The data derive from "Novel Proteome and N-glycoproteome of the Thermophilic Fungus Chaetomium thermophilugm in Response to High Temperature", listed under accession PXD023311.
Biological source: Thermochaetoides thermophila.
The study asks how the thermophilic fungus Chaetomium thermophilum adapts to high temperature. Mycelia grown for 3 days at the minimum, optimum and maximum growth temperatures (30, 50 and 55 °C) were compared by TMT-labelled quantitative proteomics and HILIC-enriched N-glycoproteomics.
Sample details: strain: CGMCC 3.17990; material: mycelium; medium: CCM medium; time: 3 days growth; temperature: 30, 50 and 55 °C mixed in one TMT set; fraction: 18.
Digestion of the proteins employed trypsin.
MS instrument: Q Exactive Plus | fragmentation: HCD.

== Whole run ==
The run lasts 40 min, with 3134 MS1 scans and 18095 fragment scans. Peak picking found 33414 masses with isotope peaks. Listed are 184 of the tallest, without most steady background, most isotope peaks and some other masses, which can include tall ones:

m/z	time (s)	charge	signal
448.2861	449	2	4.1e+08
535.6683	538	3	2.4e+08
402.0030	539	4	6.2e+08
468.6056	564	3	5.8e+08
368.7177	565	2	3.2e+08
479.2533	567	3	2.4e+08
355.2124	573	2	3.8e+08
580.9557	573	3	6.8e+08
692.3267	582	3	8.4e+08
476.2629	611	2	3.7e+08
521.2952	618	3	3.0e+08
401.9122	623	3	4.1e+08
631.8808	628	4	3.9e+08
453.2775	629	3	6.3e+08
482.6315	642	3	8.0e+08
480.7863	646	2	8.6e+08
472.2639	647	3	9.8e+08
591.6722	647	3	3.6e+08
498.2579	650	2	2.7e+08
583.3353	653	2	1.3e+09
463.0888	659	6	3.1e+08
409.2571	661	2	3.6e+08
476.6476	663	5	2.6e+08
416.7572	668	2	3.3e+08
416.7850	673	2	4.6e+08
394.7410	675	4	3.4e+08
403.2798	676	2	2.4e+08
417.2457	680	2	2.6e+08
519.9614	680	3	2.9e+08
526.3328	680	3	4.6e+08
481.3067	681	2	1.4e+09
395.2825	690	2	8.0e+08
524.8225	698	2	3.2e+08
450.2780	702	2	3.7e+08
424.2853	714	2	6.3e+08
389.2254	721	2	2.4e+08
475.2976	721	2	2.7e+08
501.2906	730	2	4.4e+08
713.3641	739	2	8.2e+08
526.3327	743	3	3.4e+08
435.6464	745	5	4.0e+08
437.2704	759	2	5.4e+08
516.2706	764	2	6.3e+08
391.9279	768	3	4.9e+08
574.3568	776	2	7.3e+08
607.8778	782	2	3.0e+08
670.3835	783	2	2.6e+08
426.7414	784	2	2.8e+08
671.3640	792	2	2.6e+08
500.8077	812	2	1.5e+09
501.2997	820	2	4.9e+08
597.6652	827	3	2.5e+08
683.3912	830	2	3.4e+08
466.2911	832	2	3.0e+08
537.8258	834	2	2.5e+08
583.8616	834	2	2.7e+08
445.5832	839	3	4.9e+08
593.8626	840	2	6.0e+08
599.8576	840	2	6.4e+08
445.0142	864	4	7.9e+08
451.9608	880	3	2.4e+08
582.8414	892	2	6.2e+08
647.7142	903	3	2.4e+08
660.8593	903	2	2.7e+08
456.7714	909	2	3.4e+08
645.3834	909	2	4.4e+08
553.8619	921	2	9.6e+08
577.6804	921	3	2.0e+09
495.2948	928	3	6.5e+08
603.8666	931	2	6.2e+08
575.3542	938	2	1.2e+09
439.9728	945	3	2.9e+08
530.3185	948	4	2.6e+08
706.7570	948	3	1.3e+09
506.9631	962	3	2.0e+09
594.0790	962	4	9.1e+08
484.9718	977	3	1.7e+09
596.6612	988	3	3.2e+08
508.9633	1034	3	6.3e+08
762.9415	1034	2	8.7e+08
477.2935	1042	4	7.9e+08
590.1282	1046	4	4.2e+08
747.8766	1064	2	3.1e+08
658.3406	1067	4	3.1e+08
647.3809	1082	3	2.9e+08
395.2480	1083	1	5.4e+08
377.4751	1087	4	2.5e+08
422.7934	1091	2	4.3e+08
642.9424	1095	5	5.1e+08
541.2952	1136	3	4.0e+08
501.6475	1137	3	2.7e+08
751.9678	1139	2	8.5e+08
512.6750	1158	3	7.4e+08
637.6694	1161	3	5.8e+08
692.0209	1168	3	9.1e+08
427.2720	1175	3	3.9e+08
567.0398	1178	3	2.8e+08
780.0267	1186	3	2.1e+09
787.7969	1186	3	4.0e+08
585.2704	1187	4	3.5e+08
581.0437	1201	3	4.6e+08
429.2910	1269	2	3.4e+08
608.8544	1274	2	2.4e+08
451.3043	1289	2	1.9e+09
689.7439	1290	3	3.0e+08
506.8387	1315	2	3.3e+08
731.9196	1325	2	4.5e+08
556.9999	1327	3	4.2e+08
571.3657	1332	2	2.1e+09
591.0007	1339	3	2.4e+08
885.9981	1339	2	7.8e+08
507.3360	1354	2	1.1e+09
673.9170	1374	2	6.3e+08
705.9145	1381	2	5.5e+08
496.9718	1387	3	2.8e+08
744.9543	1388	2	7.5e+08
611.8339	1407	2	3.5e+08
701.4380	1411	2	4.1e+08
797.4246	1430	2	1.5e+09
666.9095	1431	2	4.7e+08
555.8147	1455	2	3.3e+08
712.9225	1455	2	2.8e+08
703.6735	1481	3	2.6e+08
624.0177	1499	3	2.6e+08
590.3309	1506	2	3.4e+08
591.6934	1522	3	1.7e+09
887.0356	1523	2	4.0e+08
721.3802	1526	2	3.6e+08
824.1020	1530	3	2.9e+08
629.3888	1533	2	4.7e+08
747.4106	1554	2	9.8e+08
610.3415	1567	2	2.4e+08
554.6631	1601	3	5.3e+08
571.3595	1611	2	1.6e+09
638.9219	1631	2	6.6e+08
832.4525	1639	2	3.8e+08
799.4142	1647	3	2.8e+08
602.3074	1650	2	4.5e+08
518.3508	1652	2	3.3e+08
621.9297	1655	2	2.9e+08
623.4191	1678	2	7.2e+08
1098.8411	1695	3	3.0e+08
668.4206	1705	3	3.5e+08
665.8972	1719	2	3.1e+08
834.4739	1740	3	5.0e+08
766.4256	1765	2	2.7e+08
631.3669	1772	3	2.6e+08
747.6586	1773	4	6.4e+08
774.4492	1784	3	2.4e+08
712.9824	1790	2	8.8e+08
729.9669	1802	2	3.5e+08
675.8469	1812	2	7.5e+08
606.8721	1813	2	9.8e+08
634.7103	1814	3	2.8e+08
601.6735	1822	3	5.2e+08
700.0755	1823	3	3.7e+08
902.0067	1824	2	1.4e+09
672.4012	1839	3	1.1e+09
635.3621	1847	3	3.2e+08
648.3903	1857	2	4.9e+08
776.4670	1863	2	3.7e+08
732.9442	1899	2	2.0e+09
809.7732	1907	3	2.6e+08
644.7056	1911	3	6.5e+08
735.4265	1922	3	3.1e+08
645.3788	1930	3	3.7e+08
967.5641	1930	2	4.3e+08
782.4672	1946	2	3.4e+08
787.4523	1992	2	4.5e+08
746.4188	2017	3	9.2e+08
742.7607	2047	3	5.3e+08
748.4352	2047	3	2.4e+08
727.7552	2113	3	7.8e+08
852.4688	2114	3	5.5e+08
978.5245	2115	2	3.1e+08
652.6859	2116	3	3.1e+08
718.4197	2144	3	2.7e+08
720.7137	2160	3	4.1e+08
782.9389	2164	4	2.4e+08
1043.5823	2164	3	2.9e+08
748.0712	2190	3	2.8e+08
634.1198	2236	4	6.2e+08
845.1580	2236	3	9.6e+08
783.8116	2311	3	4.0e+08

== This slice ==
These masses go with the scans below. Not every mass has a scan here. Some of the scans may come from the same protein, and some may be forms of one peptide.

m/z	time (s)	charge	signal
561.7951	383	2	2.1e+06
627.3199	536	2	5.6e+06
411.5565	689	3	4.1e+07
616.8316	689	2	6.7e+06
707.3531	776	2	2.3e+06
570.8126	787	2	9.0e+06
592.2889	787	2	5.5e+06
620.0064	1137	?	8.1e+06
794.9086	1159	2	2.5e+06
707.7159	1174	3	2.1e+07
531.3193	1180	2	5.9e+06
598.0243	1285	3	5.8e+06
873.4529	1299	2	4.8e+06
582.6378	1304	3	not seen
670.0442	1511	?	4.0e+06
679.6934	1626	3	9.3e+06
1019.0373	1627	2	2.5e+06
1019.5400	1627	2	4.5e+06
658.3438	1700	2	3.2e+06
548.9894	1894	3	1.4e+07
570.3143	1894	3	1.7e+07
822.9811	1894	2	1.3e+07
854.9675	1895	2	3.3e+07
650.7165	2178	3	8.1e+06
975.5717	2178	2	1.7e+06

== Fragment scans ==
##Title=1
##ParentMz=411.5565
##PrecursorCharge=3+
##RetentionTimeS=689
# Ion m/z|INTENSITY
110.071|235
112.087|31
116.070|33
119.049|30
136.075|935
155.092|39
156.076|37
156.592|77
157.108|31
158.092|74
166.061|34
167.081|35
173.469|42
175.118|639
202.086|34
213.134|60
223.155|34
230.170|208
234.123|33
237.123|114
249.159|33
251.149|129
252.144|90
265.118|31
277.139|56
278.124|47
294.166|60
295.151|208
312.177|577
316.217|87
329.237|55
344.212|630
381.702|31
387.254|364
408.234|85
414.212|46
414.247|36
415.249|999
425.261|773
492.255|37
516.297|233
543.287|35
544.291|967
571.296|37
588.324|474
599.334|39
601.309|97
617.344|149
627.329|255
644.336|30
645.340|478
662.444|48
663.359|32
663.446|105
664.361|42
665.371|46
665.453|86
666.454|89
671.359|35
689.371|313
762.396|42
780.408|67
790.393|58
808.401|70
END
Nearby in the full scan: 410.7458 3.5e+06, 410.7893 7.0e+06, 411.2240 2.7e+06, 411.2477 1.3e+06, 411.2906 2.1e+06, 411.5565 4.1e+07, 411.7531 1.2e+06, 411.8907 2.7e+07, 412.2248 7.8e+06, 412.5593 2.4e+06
Proposed sequence: (tmt)-NAETYLHR [99%]
From: ATP-dependent RNA helicase DHH1 (CTHT_0018310, G0S2S5, Chaetomium thermophilum)
Annotated peaks:
110.071 imm(H)
112.087 imm(R-NH3)
136.075 imm(Y)
156.592 y2++
157.108 y1-H2O
158.092 y1-NH3
175.118 y1
213.134 y3++
223.155 internal-LH-CO
230.170 tag ion
237.123 internal-TY-CO
251.149 internal-LH
265.118 internal-TY
294.166 y2-H2O
295.151 y2-NH3
312.177 y2
316.217 a1
344.212 b1
387.254 a2
408.234 y3-NH3
414.212 internal-YLH
415.249 b2
425.261 y3
516.297 a3
544.291 b3
571.296 y4-NH3
588.324 y4
617.344 a4
627.329 b4-H2O
645.340 b4
671.359 y5-H2O
689.371 y5
780.408 a5
790.393 b5-H2O
808.401 b5

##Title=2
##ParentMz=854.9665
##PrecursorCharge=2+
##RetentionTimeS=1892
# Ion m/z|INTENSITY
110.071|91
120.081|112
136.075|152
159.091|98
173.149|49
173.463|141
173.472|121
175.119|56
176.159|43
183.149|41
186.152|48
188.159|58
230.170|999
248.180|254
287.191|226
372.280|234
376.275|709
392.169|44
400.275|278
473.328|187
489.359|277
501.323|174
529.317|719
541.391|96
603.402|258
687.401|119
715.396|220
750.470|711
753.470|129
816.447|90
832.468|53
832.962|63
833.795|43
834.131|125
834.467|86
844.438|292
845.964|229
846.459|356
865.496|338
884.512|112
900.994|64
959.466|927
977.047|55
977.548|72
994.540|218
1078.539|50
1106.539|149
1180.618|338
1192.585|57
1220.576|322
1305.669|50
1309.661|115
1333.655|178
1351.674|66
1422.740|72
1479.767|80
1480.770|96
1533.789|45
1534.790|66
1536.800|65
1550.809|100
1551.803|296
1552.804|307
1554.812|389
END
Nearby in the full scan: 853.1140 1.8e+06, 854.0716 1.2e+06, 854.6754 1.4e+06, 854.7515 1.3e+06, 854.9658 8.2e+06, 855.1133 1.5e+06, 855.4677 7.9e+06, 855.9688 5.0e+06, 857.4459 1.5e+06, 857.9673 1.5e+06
Proposed sequence: (tmt)-GLEWEDFNLK(tmt) [99%]
From: ATP-dependent RNA helicase DHH1 (CTHT_0018310, G0S2S5, Chaetomium thermophilum)
Annotated peaks:
120.081 imm(F)
159.091 imm(W)
230.170 tag ion
287.191 b1
372.280 a2
376.275 y1
400.275 b2
489.359 y2
501.323 a3
529.317 b3
603.402 y3
687.401 a4
715.396 b4
750.470 y4
816.447 a5
844.438 b5
845.964 precursor-H2O++
846.459 precursor-NH3++
865.496 y5
959.466 b6
994.540 y6
1078.539 a7
1106.539 b7
1180.618 y7
1192.585 a8
1220.576 b8
1305.669 a9
1309.661 y8
1333.655 b9
1422.740 y9

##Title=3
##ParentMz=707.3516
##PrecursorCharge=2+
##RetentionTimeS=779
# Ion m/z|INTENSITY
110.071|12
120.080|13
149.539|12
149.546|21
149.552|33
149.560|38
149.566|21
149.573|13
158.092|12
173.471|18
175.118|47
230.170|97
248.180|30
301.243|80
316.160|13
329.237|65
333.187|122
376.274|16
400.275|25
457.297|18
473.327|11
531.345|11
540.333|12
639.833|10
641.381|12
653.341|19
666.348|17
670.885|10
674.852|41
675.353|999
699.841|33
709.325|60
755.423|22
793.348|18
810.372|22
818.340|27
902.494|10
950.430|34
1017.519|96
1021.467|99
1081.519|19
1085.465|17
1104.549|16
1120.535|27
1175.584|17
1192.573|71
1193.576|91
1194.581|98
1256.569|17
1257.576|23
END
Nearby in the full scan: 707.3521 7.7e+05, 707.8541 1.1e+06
Proposed sequence: (tmt)-VAGM(ox)TNFDSAR [99%]
From: 26S proteasome regulatory subunit RPN1 (CTHT_0033320, G0S5K9, Chaetomium thermophilum)
Annotated peaks:
120.080 imm(F)
158.092 y1-NH3
175.118 y1
230.170 tag ion
301.243 a1
316.160 y3-NH3
329.237 b1
333.187 y3
400.275 b2
457.297 b3
540.333 b4-CH4SO
641.381 b5-CH4SO
675.353 precursor-CH4SO++
709.325 y6
755.423 b6-CH4SO
793.348 y7-NH3
810.372 y7
902.494 b7-CH4SO
950.430 y9-CH4SO
1017.519 b8-CH4SO
1021.467 y10-CH4SO
1081.519 b8
1085.465 y10
1104.549 b9-CH4SO
1175.584 b10-CH4SO

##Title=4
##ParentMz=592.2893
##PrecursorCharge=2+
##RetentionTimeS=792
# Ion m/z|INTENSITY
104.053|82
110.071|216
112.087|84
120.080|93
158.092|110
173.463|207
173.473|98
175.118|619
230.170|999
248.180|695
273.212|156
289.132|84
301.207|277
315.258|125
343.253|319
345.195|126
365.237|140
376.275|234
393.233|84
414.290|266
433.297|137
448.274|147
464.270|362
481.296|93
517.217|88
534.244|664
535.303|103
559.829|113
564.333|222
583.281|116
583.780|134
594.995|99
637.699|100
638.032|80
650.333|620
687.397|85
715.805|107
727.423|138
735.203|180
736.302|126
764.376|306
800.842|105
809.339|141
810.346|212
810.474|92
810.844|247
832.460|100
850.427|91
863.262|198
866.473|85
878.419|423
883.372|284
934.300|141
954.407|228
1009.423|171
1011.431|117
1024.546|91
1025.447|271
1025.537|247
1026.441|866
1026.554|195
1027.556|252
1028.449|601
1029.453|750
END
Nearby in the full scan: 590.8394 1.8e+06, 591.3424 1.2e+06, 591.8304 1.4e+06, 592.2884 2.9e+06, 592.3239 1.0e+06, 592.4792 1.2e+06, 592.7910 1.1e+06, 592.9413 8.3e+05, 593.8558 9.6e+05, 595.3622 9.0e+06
Proposed sequence: (tmt)-AFSDNNMR [99%]
From: ATP-dependent RNA helicase DHH1 (CTHT_0018310, G0S2S5, Chaetomium thermophilum)
Annotated peaks:
104.053 imm(M)
112.087 imm(R-NH3)
120.080 imm(F)
158.092 y1-NH3
175.118 y1
230.170 tag ion
273.212 a1
289.132 y2-NH3
301.207 b1
448.274 b2
517.217 y4-NH3
534.244 y4
535.303 b3
583.281 precursor-H2O++
583.780 precursor-NH3++
650.333 b4
736.302 y6
764.376 b5
850.427 a6
878.419 b6
883.372 y7

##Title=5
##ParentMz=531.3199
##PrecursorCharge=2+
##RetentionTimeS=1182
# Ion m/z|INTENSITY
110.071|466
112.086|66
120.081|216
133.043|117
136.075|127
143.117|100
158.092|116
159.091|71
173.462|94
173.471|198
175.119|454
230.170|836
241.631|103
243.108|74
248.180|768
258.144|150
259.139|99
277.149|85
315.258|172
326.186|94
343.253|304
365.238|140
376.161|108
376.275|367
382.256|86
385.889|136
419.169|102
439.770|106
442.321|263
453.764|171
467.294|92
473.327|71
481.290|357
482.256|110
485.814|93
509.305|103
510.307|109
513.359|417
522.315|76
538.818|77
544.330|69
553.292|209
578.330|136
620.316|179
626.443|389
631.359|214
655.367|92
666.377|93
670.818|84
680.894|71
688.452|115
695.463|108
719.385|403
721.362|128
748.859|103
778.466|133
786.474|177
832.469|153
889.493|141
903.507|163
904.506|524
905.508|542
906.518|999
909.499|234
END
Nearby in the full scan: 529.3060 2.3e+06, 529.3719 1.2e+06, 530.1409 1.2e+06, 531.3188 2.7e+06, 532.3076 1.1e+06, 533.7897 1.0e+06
Proposed sequence: (tmt)-LVALC(cam)TR [99%]
From: Transcription factor SWI6 (CTHT_0064820, G0SG28, Chaetomium thermophilum)
Annotated peaks:
112.086 imm(R-NH3)
133.043 imm(C(cam))
158.092 y1-NH3
175.119 y1
230.170 tag ion
259.139 y2-NH3
315.258 a1
343.253 b1
419.169 y3-NH3
442.321 b2
513.359 b3
522.315 precursor-H2O++
620.316 y5
626.443 b4
719.385 y6
786.474 b5

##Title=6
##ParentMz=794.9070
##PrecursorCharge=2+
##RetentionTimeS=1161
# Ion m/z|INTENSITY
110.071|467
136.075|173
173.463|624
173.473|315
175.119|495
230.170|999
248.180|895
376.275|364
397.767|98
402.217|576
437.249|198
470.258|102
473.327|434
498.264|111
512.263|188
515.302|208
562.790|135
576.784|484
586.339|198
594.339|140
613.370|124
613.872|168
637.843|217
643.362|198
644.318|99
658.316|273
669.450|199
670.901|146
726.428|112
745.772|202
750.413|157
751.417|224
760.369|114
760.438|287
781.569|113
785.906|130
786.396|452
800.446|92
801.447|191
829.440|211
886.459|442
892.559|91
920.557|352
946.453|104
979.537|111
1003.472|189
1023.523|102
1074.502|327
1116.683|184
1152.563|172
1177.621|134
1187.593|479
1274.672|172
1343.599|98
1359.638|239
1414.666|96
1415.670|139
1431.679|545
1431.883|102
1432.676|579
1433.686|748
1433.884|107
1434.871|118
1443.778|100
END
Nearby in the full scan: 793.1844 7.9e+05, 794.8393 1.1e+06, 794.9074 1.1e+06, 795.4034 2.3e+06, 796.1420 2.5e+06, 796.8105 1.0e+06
Proposed sequence: (tmt)-GDIAGWGHEYVR [99%]
From: 26S proteasome regulatory subunit RPN1 (CTHT_0033320, G0S5K9, Chaetomium thermophilum)
Annotated peaks:
110.071 imm(H)
136.075 imm(Y)
175.119 y1
230.170 tag ion
402.217 b2
437.249 y3
512.263 b8++
515.302 b3
576.784 b9++
586.339 b4
643.362 b5
658.316 b10++
760.369 y6
785.906 precursor-H2O++
786.396 precursor-NH3++
801.447 a6
829.440 b6
886.459 b7
946.453 y7
1003.472 y8
1023.523 b8
1074.502 y9
1152.563 b9
1187.593 y10

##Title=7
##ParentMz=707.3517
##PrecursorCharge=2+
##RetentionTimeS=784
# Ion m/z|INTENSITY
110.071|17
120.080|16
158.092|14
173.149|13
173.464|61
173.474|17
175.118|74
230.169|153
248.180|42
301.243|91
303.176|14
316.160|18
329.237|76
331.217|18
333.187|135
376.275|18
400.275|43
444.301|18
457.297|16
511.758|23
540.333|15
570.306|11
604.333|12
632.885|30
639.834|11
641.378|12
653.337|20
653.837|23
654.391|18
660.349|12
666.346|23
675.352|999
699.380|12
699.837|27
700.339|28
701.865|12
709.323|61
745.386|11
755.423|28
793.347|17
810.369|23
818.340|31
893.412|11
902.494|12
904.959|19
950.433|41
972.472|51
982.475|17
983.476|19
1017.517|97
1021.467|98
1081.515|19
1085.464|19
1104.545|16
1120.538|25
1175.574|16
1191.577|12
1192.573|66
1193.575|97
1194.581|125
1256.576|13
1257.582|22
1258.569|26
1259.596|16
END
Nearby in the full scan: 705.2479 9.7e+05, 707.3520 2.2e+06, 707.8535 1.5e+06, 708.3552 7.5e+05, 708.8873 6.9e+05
The same precursor as scan 3 and at about the same time. Recurring here: scan 3's b2, b3, b8, y1, y3, y6, y7 and y10.
Proposed sequence: (tmt)-VAGM(ox)TNFDSAR [99%]
From: 26S proteasome regulatory subunit RPN1 (CTHT_0033320, G0S5K9, Chaetomium thermophilum)
Annotated peaks:
120.080 imm(F)
158.092 y1-NH3
175.118 y1
230.169 tag ion
301.243 a1
316.160 y3-NH3
329.237 b1
333.187 y3
400.275 b2
457.297 b3
540.333 b4-CH4SO
604.333 b4
641.378 b5-CH4SO
675.352 precursor-CH4SO++
709.323 y6
755.423 b6-CH4SO
793.347 y7-NH3
810.369 y7
893.412 y8-CH4SO
902.494 b7-CH4SO
950.433 y9-CH4SO
1017.517 b8-CH4SO
1021.467 y10-CH4SO
1081.515 b8
1085.464 y10
1104.545 b9-CH4SO

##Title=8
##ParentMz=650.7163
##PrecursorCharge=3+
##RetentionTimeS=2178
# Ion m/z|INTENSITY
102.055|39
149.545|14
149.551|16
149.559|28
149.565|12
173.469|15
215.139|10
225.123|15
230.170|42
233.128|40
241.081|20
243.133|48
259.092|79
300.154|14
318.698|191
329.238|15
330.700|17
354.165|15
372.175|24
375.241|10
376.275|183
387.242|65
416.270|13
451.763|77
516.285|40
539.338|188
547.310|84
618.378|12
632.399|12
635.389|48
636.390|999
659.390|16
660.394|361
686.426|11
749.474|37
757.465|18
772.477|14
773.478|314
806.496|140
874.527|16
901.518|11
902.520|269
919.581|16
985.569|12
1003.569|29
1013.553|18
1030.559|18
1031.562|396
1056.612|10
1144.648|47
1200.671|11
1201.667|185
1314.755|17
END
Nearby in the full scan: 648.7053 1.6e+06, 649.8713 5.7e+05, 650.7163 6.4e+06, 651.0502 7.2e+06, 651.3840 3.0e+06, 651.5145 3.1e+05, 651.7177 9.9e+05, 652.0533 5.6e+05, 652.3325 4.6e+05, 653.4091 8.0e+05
Proposed sequence: (tmt)-VSMLLEELGLPYK(tmt) [99%]
From: Glutathione S-transferase-like protein (CTHT_0068220, G0SH05, Chaetomium thermophilum)
Annotated peaks:
102.055 imm(E)
215.139 internal-LE-CO
225.123 internal-LE-H2O
230.170 tag ion
241.081 internal-EE-H2O
243.133 internal-LE
259.092 internal-EE
300.154 internal-ELG
318.698 y3++
329.238 b1
354.165 internal-LEE-H2O
372.175 internal-LEE
375.241 y4++
376.275 y1
416.270 b2
539.338 y2
547.310 b3
618.378 y3-H2O
632.399 a4
636.390 y3
660.394 b4
749.474 y4
773.478 b5
806.496 y5
874.527 a6
902.520 b6
919.581 y6
1003.569 a7
1013.553 b7-H2O
1031.562 b7
1144.648 b8
1201.667 b9
1314.755 b10

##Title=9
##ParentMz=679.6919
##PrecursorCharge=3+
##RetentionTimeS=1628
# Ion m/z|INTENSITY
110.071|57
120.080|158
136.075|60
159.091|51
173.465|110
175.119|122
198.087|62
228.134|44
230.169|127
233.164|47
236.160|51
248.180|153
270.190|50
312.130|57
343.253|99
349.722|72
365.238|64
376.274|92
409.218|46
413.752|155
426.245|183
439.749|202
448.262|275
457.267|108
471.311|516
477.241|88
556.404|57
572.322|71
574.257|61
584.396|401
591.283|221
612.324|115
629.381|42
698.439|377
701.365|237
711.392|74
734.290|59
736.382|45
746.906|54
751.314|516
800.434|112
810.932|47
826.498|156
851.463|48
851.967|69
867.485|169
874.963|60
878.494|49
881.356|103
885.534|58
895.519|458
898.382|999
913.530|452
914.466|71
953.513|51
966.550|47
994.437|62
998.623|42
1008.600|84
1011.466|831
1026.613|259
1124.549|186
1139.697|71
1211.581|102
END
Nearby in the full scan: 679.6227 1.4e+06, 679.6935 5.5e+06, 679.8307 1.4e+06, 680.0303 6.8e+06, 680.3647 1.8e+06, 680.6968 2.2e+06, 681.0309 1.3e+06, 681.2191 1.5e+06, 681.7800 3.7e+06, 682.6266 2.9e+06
Proposed sequence: (tmt)-LQINQSIIFC(cam)NSTNR [99%]
From: ATP-dependent RNA helicase DHH1 (CTHT_0018310, G0S2S5, Chaetomium thermophilum)
Annotated peaks:
120.080 imm(F)
175.119 y1
228.134 internal-IN
230.169 tag ion
343.253 b1
471.311 b2
477.241 y4
556.404 a3
574.257 y5-NH3
584.396 b3
591.283 y5
698.439 b4
734.290 y6-NH3
751.314 y6
826.498 b5
881.356 y7-NH3
885.534 a6
895.519 b6-H2O
898.382 y7
913.530 b6
994.437 y8-NH3
998.623 a7
1008.600 b7-H2O
1011.466 y8
1026.613 b7
1124.549 y9
1139.697 b8
1211.581 y10

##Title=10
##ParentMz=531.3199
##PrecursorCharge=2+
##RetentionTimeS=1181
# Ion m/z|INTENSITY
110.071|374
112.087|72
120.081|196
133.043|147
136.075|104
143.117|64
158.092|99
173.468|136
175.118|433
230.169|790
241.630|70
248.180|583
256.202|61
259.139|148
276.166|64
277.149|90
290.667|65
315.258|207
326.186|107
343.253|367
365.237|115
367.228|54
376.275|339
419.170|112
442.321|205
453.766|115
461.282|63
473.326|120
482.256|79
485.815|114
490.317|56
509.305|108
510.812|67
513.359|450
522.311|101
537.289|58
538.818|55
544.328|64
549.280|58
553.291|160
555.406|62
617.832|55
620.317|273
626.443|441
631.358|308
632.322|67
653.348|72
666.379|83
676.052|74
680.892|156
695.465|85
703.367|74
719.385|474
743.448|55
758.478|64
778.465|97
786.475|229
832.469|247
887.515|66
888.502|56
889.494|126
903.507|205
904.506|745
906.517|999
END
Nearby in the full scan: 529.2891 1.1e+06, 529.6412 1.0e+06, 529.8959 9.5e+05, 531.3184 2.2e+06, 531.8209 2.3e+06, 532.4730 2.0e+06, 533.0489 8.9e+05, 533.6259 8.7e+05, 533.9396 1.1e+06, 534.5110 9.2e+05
Same precursor as scan 5 and at about the same time. Shared peaks include scan 5's b1, b2, b3, b4, b5, y1, y5 and y6.
Proposed sequence: (tmt)-LVALC(cam)TR [99%]
From: Transcription factor SWI6 (CTHT_0064820, G0SG28, Chaetomium thermophilum)
Annotated peaks:
112.087 imm(R-NH3)
133.043 imm(C(cam))
158.092 y1-NH3
175.118 y1
230.169 tag ion
259.139 y2-NH3
276.166 y2
315.258 a1
343.253 b1
419.170 y3-NH3
442.321 b2
513.359 b3
522.311 precursor-H2O++
549.280 y4
620.317 y5
626.443 b4
719.385 y6
758.478 a5
786.475 b5
887.515 b6

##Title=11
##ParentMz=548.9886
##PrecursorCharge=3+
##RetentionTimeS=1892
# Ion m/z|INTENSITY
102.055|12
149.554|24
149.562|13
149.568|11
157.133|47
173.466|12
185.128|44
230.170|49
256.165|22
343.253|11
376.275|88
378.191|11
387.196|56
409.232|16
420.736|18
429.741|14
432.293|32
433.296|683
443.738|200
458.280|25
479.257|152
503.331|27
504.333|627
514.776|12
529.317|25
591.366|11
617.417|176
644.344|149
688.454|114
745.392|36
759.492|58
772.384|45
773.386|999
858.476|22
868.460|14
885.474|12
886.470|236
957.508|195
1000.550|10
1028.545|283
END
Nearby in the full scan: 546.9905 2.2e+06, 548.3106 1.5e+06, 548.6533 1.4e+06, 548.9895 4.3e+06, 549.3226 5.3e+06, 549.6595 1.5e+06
Proposed sequence: (tmt)-IDADEIAALAGK(tmt) [99%]
From: Putative ribosome associated protein (CTHT_0006310, G0RYD6, Chaetomium thermophilum)
Annotated peaks:
102.055 imm(E)
157.133 internal-IA-CO
185.128 internal-IA
230.170 tag ion
256.165 internal-IAA
343.253 b1
376.275 y1
433.296 y2
458.280 b2
504.333 y3
529.317 b3
617.417 y4
644.344 b4
688.454 y5
745.392 a5
759.492 y6
773.386 b5
858.476 a6
868.460 b6-H2O
886.470 b6
957.508 b7
1000.550 a8
1028.545 b8

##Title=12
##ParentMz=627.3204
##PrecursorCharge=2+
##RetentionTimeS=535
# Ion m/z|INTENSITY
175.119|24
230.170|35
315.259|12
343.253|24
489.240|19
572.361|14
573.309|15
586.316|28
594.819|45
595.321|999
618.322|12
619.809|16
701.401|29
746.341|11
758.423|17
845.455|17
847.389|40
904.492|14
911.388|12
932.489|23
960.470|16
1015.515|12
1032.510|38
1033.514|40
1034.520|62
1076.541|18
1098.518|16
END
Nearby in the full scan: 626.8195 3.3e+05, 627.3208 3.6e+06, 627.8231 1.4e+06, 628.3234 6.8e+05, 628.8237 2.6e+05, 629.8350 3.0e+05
Proposed sequence: (tmt)-LTQEGSSM(ox)R [90%]
From: Putative ribosome associated protein (CTHT_0006310, G0RYD6, Chaetomium thermophilum)
Annotated peaks:
175.119 y1
230.170 tag ion
315.259 a1
343.253 b1
489.240 y5-CH4SO
572.361 b3
595.321 precursor-CH4SO++
701.401 b4
746.341 y7-CH4SO
758.423 b5
845.455 b6
847.389 y8-CH4SO
904.492 a7
911.388 y8
932.489 b7

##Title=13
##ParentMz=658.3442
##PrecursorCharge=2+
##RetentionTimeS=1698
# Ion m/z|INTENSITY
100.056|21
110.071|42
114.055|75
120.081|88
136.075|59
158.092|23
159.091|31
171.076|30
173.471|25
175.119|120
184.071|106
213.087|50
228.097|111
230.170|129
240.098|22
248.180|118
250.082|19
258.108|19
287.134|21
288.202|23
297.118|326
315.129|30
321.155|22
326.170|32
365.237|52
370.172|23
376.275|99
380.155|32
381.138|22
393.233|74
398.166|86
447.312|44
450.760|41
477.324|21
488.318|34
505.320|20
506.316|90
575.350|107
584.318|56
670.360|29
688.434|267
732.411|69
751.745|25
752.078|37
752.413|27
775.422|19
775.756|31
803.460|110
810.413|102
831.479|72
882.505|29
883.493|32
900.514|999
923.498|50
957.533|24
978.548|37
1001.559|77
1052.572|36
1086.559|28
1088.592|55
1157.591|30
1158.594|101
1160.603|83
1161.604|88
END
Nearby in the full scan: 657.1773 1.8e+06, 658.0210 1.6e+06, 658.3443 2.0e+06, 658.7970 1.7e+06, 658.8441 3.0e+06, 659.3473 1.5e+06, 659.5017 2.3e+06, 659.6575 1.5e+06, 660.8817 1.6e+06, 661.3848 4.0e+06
Proposed sequence: (ac)-ANSTPDISSILR [99%]
From: K Homology domain-containing protein (CTHT_0000680, G0RYV2, Chaetomium thermophilum)
Annotated peaks:
114.055 b1
158.092 y1-NH3
175.119 y1
213.087 internal-PD
228.097 b2
287.134 a3
288.202 y2
297.118 b3-H2O
315.129 b3
326.170 internal-PDI
393.233 y7-H2O++
398.166 b4-H2O
450.760 y8++
488.318 y4
575.350 y5
688.434 y6
803.460 y7
882.505 y8-H2O
883.493 y8-NH3
900.514 y8
1001.559 y9
1088.592 y10
Apparently also in the isolation window: (tmt)-YIPEVFYR, 2+, precursor 658.37. Ions: b2 506.316, y4 584.318, b4 732.411, y6 810.413, b5 831.479, y7 923.498, b6 978.548

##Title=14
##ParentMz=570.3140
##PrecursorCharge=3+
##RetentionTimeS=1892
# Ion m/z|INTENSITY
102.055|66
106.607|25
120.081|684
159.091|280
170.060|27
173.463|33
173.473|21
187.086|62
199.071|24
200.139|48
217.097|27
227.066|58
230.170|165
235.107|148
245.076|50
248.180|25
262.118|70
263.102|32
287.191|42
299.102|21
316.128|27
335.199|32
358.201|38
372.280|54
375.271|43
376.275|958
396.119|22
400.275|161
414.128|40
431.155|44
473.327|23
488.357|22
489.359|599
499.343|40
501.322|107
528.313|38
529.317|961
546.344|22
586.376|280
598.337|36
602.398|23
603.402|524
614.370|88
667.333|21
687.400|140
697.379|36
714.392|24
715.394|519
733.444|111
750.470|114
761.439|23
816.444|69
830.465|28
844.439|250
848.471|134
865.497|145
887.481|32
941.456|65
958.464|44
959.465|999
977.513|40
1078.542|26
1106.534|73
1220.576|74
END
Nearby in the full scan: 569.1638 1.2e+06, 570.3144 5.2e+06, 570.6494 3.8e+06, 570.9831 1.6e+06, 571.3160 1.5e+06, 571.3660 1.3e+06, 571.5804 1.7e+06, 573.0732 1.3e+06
Same neutral mass as scan 2, in a different charge state and at about the same time. The peaks in common include that scan's b6, b7, b8, y1, y2, y3, y4 and y5.
Proposed sequence: (tmt)-GLEWEDFNLK(tmt) [99%]
From: ATP-dependent RNA helicase DHH1 (CTHT_0018310, G0S2S5, Chaetomium thermophilum)
Annotated peaks:
102.055 imm(E)
120.081 imm(F)
159.091 imm(W)
227.066 internal-ED-H2O
230.170 tag ion
235.107 internal-DF-CO
245.076 internal-ED
262.118 internal-FN
263.102 internal-DF
287.191 b1
316.128 internal-EW
372.280 a2
376.275 y1
400.275 b2
431.155 internal-WED
489.359 y2
501.322 a3
529.317 b3
586.376 y3-NH3
603.402 y3
687.400 a4
697.379 b4-H2O
715.394 b4
733.444 y4-NH3
750.470 y4
816.444 a5
844.439 b5
848.471 y5-NH3
865.497 y5
941.456 b6-H2O
959.465 b6
977.513 y6-NH3
1078.542 a7
1106.534 b7
1220.576 b8

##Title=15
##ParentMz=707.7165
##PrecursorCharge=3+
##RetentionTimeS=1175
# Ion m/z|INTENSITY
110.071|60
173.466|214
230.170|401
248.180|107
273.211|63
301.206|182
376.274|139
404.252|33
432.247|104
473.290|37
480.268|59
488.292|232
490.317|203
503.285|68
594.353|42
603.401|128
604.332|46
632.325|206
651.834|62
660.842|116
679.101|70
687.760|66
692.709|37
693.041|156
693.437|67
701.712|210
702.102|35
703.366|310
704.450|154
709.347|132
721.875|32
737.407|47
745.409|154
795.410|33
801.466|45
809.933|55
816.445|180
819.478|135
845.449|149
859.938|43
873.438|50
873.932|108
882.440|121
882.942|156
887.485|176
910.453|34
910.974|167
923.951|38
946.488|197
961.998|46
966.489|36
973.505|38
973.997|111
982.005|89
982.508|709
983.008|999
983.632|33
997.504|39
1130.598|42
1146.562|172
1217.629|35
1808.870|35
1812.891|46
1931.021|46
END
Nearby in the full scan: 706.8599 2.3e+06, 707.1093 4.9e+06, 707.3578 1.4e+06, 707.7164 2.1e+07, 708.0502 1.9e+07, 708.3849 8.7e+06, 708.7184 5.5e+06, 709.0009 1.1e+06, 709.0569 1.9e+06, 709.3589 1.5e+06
Proposed sequence: (tmt)-AMAEALASGDRDTINK(tmt) [99%]
From: Large ribosomal subunit protein mL45 (CTHT_0011970, G0S113, Chaetomium thermophilum)
Annotated peaks:
230.170 tag ion
273.211 a1
301.206 b1
376.274 y1
404.252 a2
432.247 b2
473.290 y2-NH3
488.292 y6++
490.317 y2
503.285 b3
603.401 y3
604.332 a4
632.325 b4
651.834 b11++
701.712 precursor-H2O+++
703.366 b5
704.450 y4
709.347 b12++
745.409 y12++
801.466 y5-H2O
809.933 y13++
816.445 b6
819.478 y5
845.449 y14++
873.438 b15++
887.485 b7
910.974 y15++
1130.598 y8-NH3
1146.562 b10
1217.629 y9-NH3

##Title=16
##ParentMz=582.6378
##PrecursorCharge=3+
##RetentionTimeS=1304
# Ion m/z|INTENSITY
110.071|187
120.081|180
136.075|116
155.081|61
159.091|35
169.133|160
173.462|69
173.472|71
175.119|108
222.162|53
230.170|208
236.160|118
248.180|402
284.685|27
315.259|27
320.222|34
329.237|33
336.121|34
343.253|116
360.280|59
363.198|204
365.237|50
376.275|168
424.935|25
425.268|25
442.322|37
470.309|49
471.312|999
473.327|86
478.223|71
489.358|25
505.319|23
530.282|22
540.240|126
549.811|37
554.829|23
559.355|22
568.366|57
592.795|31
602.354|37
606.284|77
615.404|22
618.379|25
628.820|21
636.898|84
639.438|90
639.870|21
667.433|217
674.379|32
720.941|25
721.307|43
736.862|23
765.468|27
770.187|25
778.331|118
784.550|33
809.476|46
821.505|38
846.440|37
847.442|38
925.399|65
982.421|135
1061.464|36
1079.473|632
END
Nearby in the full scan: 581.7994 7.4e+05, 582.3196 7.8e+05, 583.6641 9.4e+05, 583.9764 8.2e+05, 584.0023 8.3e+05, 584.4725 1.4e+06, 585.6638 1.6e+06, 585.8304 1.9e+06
Proposed sequence: (tmt)-IQPVPGFGNEN(deam)STR [75%]; or (tmt)-IQPVPGFGN(deam)ENSTR [25%]
Positional isomers that this scan does not fully resolve.
From: Putative ribosome associated protein (CTHT_0006310, G0RYD6, Chaetomium thermophilum)
Annotated peaks for the leading candidate:
120.081 imm(F)
155.081 internal-PG
175.119 y1
230.170 tag ion
315.259 a1
343.253 b1
363.198 y3
471.312 b2
478.223 y4
540.240 y10++
568.366 b3
639.438 a4
667.433 b4
721.307 y6
778.331 y7
821.505 b6
925.399 y8
982.421 y9
1061.464 y10-H2O
1079.473 y10

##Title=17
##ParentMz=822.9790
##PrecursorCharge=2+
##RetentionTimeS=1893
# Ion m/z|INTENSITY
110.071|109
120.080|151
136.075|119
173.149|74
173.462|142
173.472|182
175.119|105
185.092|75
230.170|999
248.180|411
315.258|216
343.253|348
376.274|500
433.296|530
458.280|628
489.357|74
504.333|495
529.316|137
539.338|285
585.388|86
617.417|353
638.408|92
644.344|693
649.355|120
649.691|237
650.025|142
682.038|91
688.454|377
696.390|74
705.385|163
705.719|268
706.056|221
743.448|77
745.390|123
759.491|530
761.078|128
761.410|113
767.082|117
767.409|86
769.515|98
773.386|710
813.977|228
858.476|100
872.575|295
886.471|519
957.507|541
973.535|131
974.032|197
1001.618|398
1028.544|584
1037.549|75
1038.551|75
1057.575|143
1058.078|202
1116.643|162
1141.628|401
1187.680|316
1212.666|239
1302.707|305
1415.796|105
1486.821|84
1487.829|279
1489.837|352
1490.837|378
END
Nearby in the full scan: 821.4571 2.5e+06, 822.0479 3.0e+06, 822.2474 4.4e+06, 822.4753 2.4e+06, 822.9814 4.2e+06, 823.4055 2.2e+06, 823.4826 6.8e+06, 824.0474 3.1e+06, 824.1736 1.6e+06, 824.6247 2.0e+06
Same neutral mass as scan 11, in a different charge state and at about the same time. Recurring here: that scan's b7, b8, y1, y2, y3, y4, y5 and y6.
Proposed sequence: (tmt)-IDADEIAALAGK(tmt) [99%]
From: Putative ribosome associated protein (CTHT_0006310, G0RYD6, Chaetomium thermophilum)
Annotated peaks:
230.170 tag ion
315.258 a1
343.253 b1
376.274 y1
433.296 y2
458.280 b2
504.333 y3
529.316 b3
617.417 y4
644.344 b4
688.454 y5
745.390 a5
759.491 y6
773.386 b5
813.977 precursor-H2O++
858.476 a6
872.575 y7
886.471 b6
957.507 b7
1001.618 y8
1028.544 b8
1116.643 y9
1141.628 b9
1187.680 y10
1212.666 b10
1302.707 y11

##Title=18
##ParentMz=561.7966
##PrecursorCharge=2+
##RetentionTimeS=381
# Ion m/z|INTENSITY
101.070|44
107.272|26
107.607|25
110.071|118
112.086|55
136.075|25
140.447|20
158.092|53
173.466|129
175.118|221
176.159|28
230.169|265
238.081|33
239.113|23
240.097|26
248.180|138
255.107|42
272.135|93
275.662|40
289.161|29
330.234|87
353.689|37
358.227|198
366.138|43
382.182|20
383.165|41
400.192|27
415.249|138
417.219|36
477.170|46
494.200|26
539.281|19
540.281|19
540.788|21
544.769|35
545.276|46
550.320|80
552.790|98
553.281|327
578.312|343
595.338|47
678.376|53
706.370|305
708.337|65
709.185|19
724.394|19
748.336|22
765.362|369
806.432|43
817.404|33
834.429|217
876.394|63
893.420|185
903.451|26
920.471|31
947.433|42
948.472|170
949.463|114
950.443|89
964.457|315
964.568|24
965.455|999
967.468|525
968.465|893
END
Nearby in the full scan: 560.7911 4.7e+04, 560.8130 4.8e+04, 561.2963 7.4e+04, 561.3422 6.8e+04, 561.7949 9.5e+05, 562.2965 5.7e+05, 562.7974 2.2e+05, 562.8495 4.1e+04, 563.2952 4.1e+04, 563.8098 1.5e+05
Proposed sequence: (tmt)-QGYQQNR [99%]
From: ATP-dependent RNA helicase DHH1 (CTHT_0018310, G0S2S5, Chaetomium thermophilum)
Annotated peaks:
101.070 imm(Q)
112.086 imm(R-NH3)
136.075 imm(Y)
158.092 y1-NH3
175.118 y1
230.169 tag ion
272.135 y2-NH3
289.161 y2
330.234 a1
358.227 b1
400.192 y3-NH3
415.249 b2
417.219 y3
545.276 y4
550.320 a3
552.790 precursor-H2O++
553.281 precursor-NH3++
578.312 b3
678.376 a4
706.370 b4
708.337 y5
748.336 y6-NH3
765.362 y6
806.432 a5
817.404 b5-NH3
834.429 b5
920.471 a6
948.472 b6

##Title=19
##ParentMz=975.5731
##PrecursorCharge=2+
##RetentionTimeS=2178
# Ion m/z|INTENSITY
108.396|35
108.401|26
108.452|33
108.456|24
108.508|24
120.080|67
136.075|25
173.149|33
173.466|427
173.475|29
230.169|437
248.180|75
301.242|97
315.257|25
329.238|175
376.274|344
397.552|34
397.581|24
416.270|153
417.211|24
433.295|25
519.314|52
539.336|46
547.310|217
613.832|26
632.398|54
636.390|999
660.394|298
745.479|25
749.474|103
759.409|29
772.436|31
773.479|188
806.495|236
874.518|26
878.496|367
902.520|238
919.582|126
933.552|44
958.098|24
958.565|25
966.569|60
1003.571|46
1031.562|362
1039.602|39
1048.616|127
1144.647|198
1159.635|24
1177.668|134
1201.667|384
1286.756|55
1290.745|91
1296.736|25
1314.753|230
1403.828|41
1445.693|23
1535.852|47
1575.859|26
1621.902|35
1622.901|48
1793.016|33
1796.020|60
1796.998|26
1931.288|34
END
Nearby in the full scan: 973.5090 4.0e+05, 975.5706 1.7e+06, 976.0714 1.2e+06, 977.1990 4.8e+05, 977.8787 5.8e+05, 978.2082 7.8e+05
The same neutral mass as scan 8, at another charge and at about the same time. The peaks in common include that scan's b9, b10, y1, y2, y3, y4, y5 and y6.
Proposed sequence: (tmt)-VSMLLEELGLPYK(tmt) [99%]
From: Glutathione S-transferase-like protein (CTHT_0068220, G0SH05, Chaetomium thermophilum)
Annotated peaks:
136.075 imm(Y)
230.169 tag ion
301.242 a1
329.238 b1
376.274 y1
416.270 b2
519.314 a3
539.336 y2
547.310 b3
632.398 a4
636.390 y3
660.394 b4
745.479 a5
749.474 y4
773.479 b5
806.495 y5
902.520 b6
919.582 y6
966.569 precursor-H2O++
1003.571 a7
1031.562 b7
1048.616 y7
1144.647 b8
1177.668 y8
1201.667 b9
1286.756 a10
1290.745 y9
1296.736 b10-H2O
1314.753 b10
1403.828 y10
1621.902 y12
1622.901 y12 13C

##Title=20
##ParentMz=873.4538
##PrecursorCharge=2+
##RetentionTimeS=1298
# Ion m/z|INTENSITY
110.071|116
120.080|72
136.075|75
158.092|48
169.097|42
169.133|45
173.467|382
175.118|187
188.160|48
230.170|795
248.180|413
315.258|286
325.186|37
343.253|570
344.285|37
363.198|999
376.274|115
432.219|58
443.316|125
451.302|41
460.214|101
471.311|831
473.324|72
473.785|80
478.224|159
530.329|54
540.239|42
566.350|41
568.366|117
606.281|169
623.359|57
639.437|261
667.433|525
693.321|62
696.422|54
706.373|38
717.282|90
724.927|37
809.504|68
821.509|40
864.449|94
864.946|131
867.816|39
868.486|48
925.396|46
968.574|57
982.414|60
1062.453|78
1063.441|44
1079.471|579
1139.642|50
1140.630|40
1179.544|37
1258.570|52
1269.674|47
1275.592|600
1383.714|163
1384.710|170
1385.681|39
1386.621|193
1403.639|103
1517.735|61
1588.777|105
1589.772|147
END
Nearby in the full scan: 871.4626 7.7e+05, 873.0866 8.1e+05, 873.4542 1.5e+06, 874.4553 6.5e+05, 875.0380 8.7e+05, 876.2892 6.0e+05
Proposed sequence: (tmt)-IQPVPGFGNEN(deam)STR [70%]; or (tmt)-IQPVPGFGN(deam)ENSTR [30%]
Positional isomers that this scan does not fully resolve.
From: Putative ribosome associated protein (CTHT_0006310, G0RYD6, Chaetomium thermophilum)
Annotated peaks for the leading candidate:
120.080 imm(F)
158.092 y1-NH3
175.118 y1
230.170 tag ion
315.258 a1
325.186 internal-QPV
343.253 b1
363.198 y3
443.316 a2
460.214 y4-H2O
471.311 b2
478.224 y4
540.239 y10++
568.366 b3
639.437 a4
667.433 b4
693.321 y13-H2O++
821.509 b6
864.449 precursor-H2O++
864.946 precursor-NH3++
925.396 y8
968.574 b7
982.414 y9
1062.453 y10-NH3
1079.471 y10
1139.642 b9
1258.570 y12-NH3
1275.592 y12
1383.714 b11
1384.710 b11 13C
1386.621 y13-NH3
1403.639 y13

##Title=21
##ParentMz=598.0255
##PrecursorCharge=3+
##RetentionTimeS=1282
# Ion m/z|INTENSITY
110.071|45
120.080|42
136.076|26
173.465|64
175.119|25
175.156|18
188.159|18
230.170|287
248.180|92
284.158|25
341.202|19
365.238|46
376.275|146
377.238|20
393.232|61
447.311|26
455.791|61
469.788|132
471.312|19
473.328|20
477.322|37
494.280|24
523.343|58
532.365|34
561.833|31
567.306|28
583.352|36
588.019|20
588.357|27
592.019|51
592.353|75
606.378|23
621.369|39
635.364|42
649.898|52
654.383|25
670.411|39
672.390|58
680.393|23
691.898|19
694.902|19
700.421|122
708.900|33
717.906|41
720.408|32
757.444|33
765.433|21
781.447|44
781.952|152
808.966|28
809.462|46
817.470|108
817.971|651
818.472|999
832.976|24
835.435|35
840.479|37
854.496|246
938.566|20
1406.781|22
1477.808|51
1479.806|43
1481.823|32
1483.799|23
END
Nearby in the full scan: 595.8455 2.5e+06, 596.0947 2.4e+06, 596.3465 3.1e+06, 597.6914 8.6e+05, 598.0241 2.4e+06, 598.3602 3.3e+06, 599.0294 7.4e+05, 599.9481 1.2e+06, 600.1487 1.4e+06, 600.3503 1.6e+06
Proposed sequence: (tmt)-YTSK(tmt)PSFFK(tmt) [99%]
From: Large ribosomal subunit protein mL45 (CTHT_0011970, G0S113, Chaetomium thermophilum)
Annotated peaks:
120.080 imm(F)
136.076 imm(Y)
230.170 tag ion
365.238 a1
376.275 y1
393.232 b1
469.788 b4++
494.280 b2
523.343 y2
561.833 b6++
592.019 precursor-H2O+++
592.353 precursor-NH3+++
606.378 y6++
635.364 b7++
649.898 y7++
670.411 y3
700.421 y8++
708.900 b8++
757.444 y4
854.496 y5
938.566 b4

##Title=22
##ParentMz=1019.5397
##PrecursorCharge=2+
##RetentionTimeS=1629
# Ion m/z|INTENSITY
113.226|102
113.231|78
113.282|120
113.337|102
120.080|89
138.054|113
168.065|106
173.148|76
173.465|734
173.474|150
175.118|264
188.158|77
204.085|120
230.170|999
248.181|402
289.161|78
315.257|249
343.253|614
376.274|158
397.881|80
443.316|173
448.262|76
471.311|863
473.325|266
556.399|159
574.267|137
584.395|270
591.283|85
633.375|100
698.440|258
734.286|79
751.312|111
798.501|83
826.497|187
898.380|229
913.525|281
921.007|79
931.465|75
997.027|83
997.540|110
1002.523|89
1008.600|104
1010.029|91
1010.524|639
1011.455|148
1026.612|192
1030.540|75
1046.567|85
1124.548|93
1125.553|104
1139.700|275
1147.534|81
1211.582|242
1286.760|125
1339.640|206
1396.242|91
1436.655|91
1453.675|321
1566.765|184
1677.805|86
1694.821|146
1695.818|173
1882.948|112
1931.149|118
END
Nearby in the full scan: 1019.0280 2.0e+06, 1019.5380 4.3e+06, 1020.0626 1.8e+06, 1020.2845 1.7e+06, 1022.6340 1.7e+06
Proposed sequence: (tmt)-LQINQSIIFC(cam)NSTNR as its M+1 isotope [99%]
From: ATP-dependent RNA helicase DHH1 (CTHT_0018310, G0S2S5, Chaetomium thermophilum)
Annotated peaks:
120.080 imm(F)
175.118 y1
230.170 tag ion
289.161 y2
315.257 a1
343.253 b1
443.316 a2
471.311 b2
556.399 a3
584.395 b3
591.283 y5
698.440 b4
734.286 y6-NH3
751.312 y6
798.501 a5
826.497 b5
898.380 y7
913.525 b6
1008.600 b7-H2O
1010.029 precursor-H2O++
1010.524 precursor-NH3++
1026.612 b7
1124.548 y9
1125.553 y9 13C
1139.700 b8
1211.582 y10
1286.760 b9
1339.640 y11
1436.655 y12-NH3
1453.675 y12
1566.765 y13
1677.805 y14-NH3
1694.821 y14
1695.818 y14 13C

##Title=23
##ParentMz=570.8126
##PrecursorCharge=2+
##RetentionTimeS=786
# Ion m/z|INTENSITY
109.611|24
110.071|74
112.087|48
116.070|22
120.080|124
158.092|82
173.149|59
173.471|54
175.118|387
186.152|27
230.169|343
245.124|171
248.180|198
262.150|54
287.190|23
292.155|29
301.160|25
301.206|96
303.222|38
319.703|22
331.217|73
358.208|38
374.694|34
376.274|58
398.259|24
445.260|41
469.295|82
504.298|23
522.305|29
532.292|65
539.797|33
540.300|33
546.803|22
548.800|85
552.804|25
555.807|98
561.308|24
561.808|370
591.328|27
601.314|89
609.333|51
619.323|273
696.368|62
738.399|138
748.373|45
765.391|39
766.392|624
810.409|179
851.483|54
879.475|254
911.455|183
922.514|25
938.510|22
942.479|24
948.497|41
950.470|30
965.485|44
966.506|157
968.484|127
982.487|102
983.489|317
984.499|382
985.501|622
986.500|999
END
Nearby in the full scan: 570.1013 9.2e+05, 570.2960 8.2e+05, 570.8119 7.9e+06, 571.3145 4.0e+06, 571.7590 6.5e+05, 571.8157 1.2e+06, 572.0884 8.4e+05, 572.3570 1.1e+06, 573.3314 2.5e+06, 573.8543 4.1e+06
Proposed sequence: (tmt)-TNSSFISR [99%]
From: Uncharacterized protein (CTHT_0043980, G0S8Z4, Chaetomium thermophilum)
Annotated peaks:
112.087 imm(R-NH3)
120.080 imm(F)
158.092 y1-NH3
175.118 y1
230.169 tag ion
245.124 y2-NH3
262.150 y2
303.222 a1
331.217 b1
358.208 y3-NH3
445.260 b2
504.298 a3
522.305 y4
532.292 b3
561.808 precursor-H2O++
591.328 y5-H2O
601.314 b4-H2O
609.333 y5
619.323 b4
696.368 y6
738.399 a5
766.392 b5
810.409 y7
851.483 a6
879.475 b6
938.510 a7
948.497 b7-H2O
966.506 b7

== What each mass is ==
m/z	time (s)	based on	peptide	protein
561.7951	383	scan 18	(tmt)-QGYQQNR	ATP-dependent RNA helicase DHH1 (G0S2S5)
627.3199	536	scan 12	(tmt)-LTQEGSSM(ox)R	Putative ribosome associated protein (G0RYD6)
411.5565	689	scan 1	(tmt)-NAETYLHR	ATP-dependent RNA helicase DHH1 (G0S2S5)
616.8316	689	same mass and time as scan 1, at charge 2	(tmt)-NAETYLHR	ATP-dependent RNA helicase DHH1 (G0S2S5)
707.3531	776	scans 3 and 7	(tmt)-VAGM(ox)TNFDSAR	26S proteasome regulatory subunit RPN1 (G0S5K9)
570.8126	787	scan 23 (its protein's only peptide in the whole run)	(tmt)-TNSSFISR	Uncharacterized protein (G0S8Z4) (rests on one peptide)
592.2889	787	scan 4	(tmt)-AFSDNNMR	ATP-dependent RNA helicase DHH1 (G0S2S5)
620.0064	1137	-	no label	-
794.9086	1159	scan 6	(tmt)-GDIAGWGHEYVR	26S proteasome regulatory subunit RPN1 (G0S5K9)
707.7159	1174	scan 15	(tmt)-AMAEALASGDRDTINK(tmt)	Large ribosomal subunit protein mL45 (G0S113)
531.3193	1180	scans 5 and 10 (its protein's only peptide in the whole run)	(tmt)-LVALC(cam)TR	Transcription factor SWI6 (G0SG28) (rests on one peptide)
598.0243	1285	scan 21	(tmt)-YTSK(tmt)PSFFK(tmt)	Large ribosomal subunit protein mL45 (G0S113)
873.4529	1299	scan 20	(tmt)-IQPVPGFGNEN(deam)STR (site uncertain)	Putative ribosome associated protein (G0RYD6)
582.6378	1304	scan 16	(tmt)-IQPVPGFGNEN(deam)STR (site uncertain)	Putative ribosome associated protein (G0RYD6)
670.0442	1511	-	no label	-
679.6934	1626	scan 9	(tmt)-LQINQSIIFC(cam)NSTNR	ATP-dependent RNA helicase DHH1 (G0S2S5)
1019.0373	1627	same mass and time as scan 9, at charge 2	(tmt)-LQINQSIIFC(cam)NSTNR	ATP-dependent RNA helicase DHH1 (G0S2S5)
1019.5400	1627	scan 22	(tmt)-LQINQSIIFC(cam)NSTNR as its M+1 isotope	ATP-dependent RNA helicase DHH1 (G0S2S5)
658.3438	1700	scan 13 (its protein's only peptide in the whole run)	(ac)-ANSTPDISSILR	K Homology domain-containing protein (G0RYV2) (rests on one peptide)
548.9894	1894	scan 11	(tmt)-IDADEIAALAGK(tmt)	Putative ribosome associated protein (G0RYD6)
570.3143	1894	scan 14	(tmt)-GLEWEDFNLK(tmt)	ATP-dependent RNA helicase DHH1 (G0S2S5)
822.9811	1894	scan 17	(tmt)-IDADEIAALAGK(tmt)	Putative ribosome associated protein (G0RYD6)
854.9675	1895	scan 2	(tmt)-GLEWEDFNLK(tmt)	ATP-dependent RNA helicase DHH1 (G0S2S5)
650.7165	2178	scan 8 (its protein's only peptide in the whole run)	(tmt)-VSMLLEELGLPYK(tmt)	Glutathione S-transferase-like protein (G0SH05) (rests on one peptide)
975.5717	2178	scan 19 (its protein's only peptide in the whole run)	(tmt)-VSMLLEELGLPYK(tmt)	Glutathione S-transferase-like protein (G0SH05) (rests on one peptide)

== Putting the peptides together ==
- Scans 1, 2, 4, 9, 14, 18 and 22: 5 peptides of ATP-dependent RNA helicase DHH1 (CTHT_0018310, G0S2S5, Chaetomium thermophilum). These scans cover residues 41-50, 231-238, 277-291, 359-366 and 501-507 of its 554 residues.
- Scans 3, 6 and 7: 2 peptides of 26S proteasome regulatory subunit RPN1 (CTHT_0033320, G0S5K9, Chaetomium thermophilum). These scans cover residues 155-166 and 363-373 of its 902 residues.
- Scans 11, 12, 16, 17 and 20: 3 peptides of Putative ribosome associated protein (CTHT_0006310, G0RYD6, Chaetomium thermophilum). These scans cover residues 29-37, 207-220 and 398-409 of its 446 residues.
- Scans 15 and 21: 2 peptides of Large ribosomal subunit protein mL45 (CTHT_0011970, G0S113, Chaetomium thermophilum). These scans cover residues 127-135 and 156-171 of its 309 residues.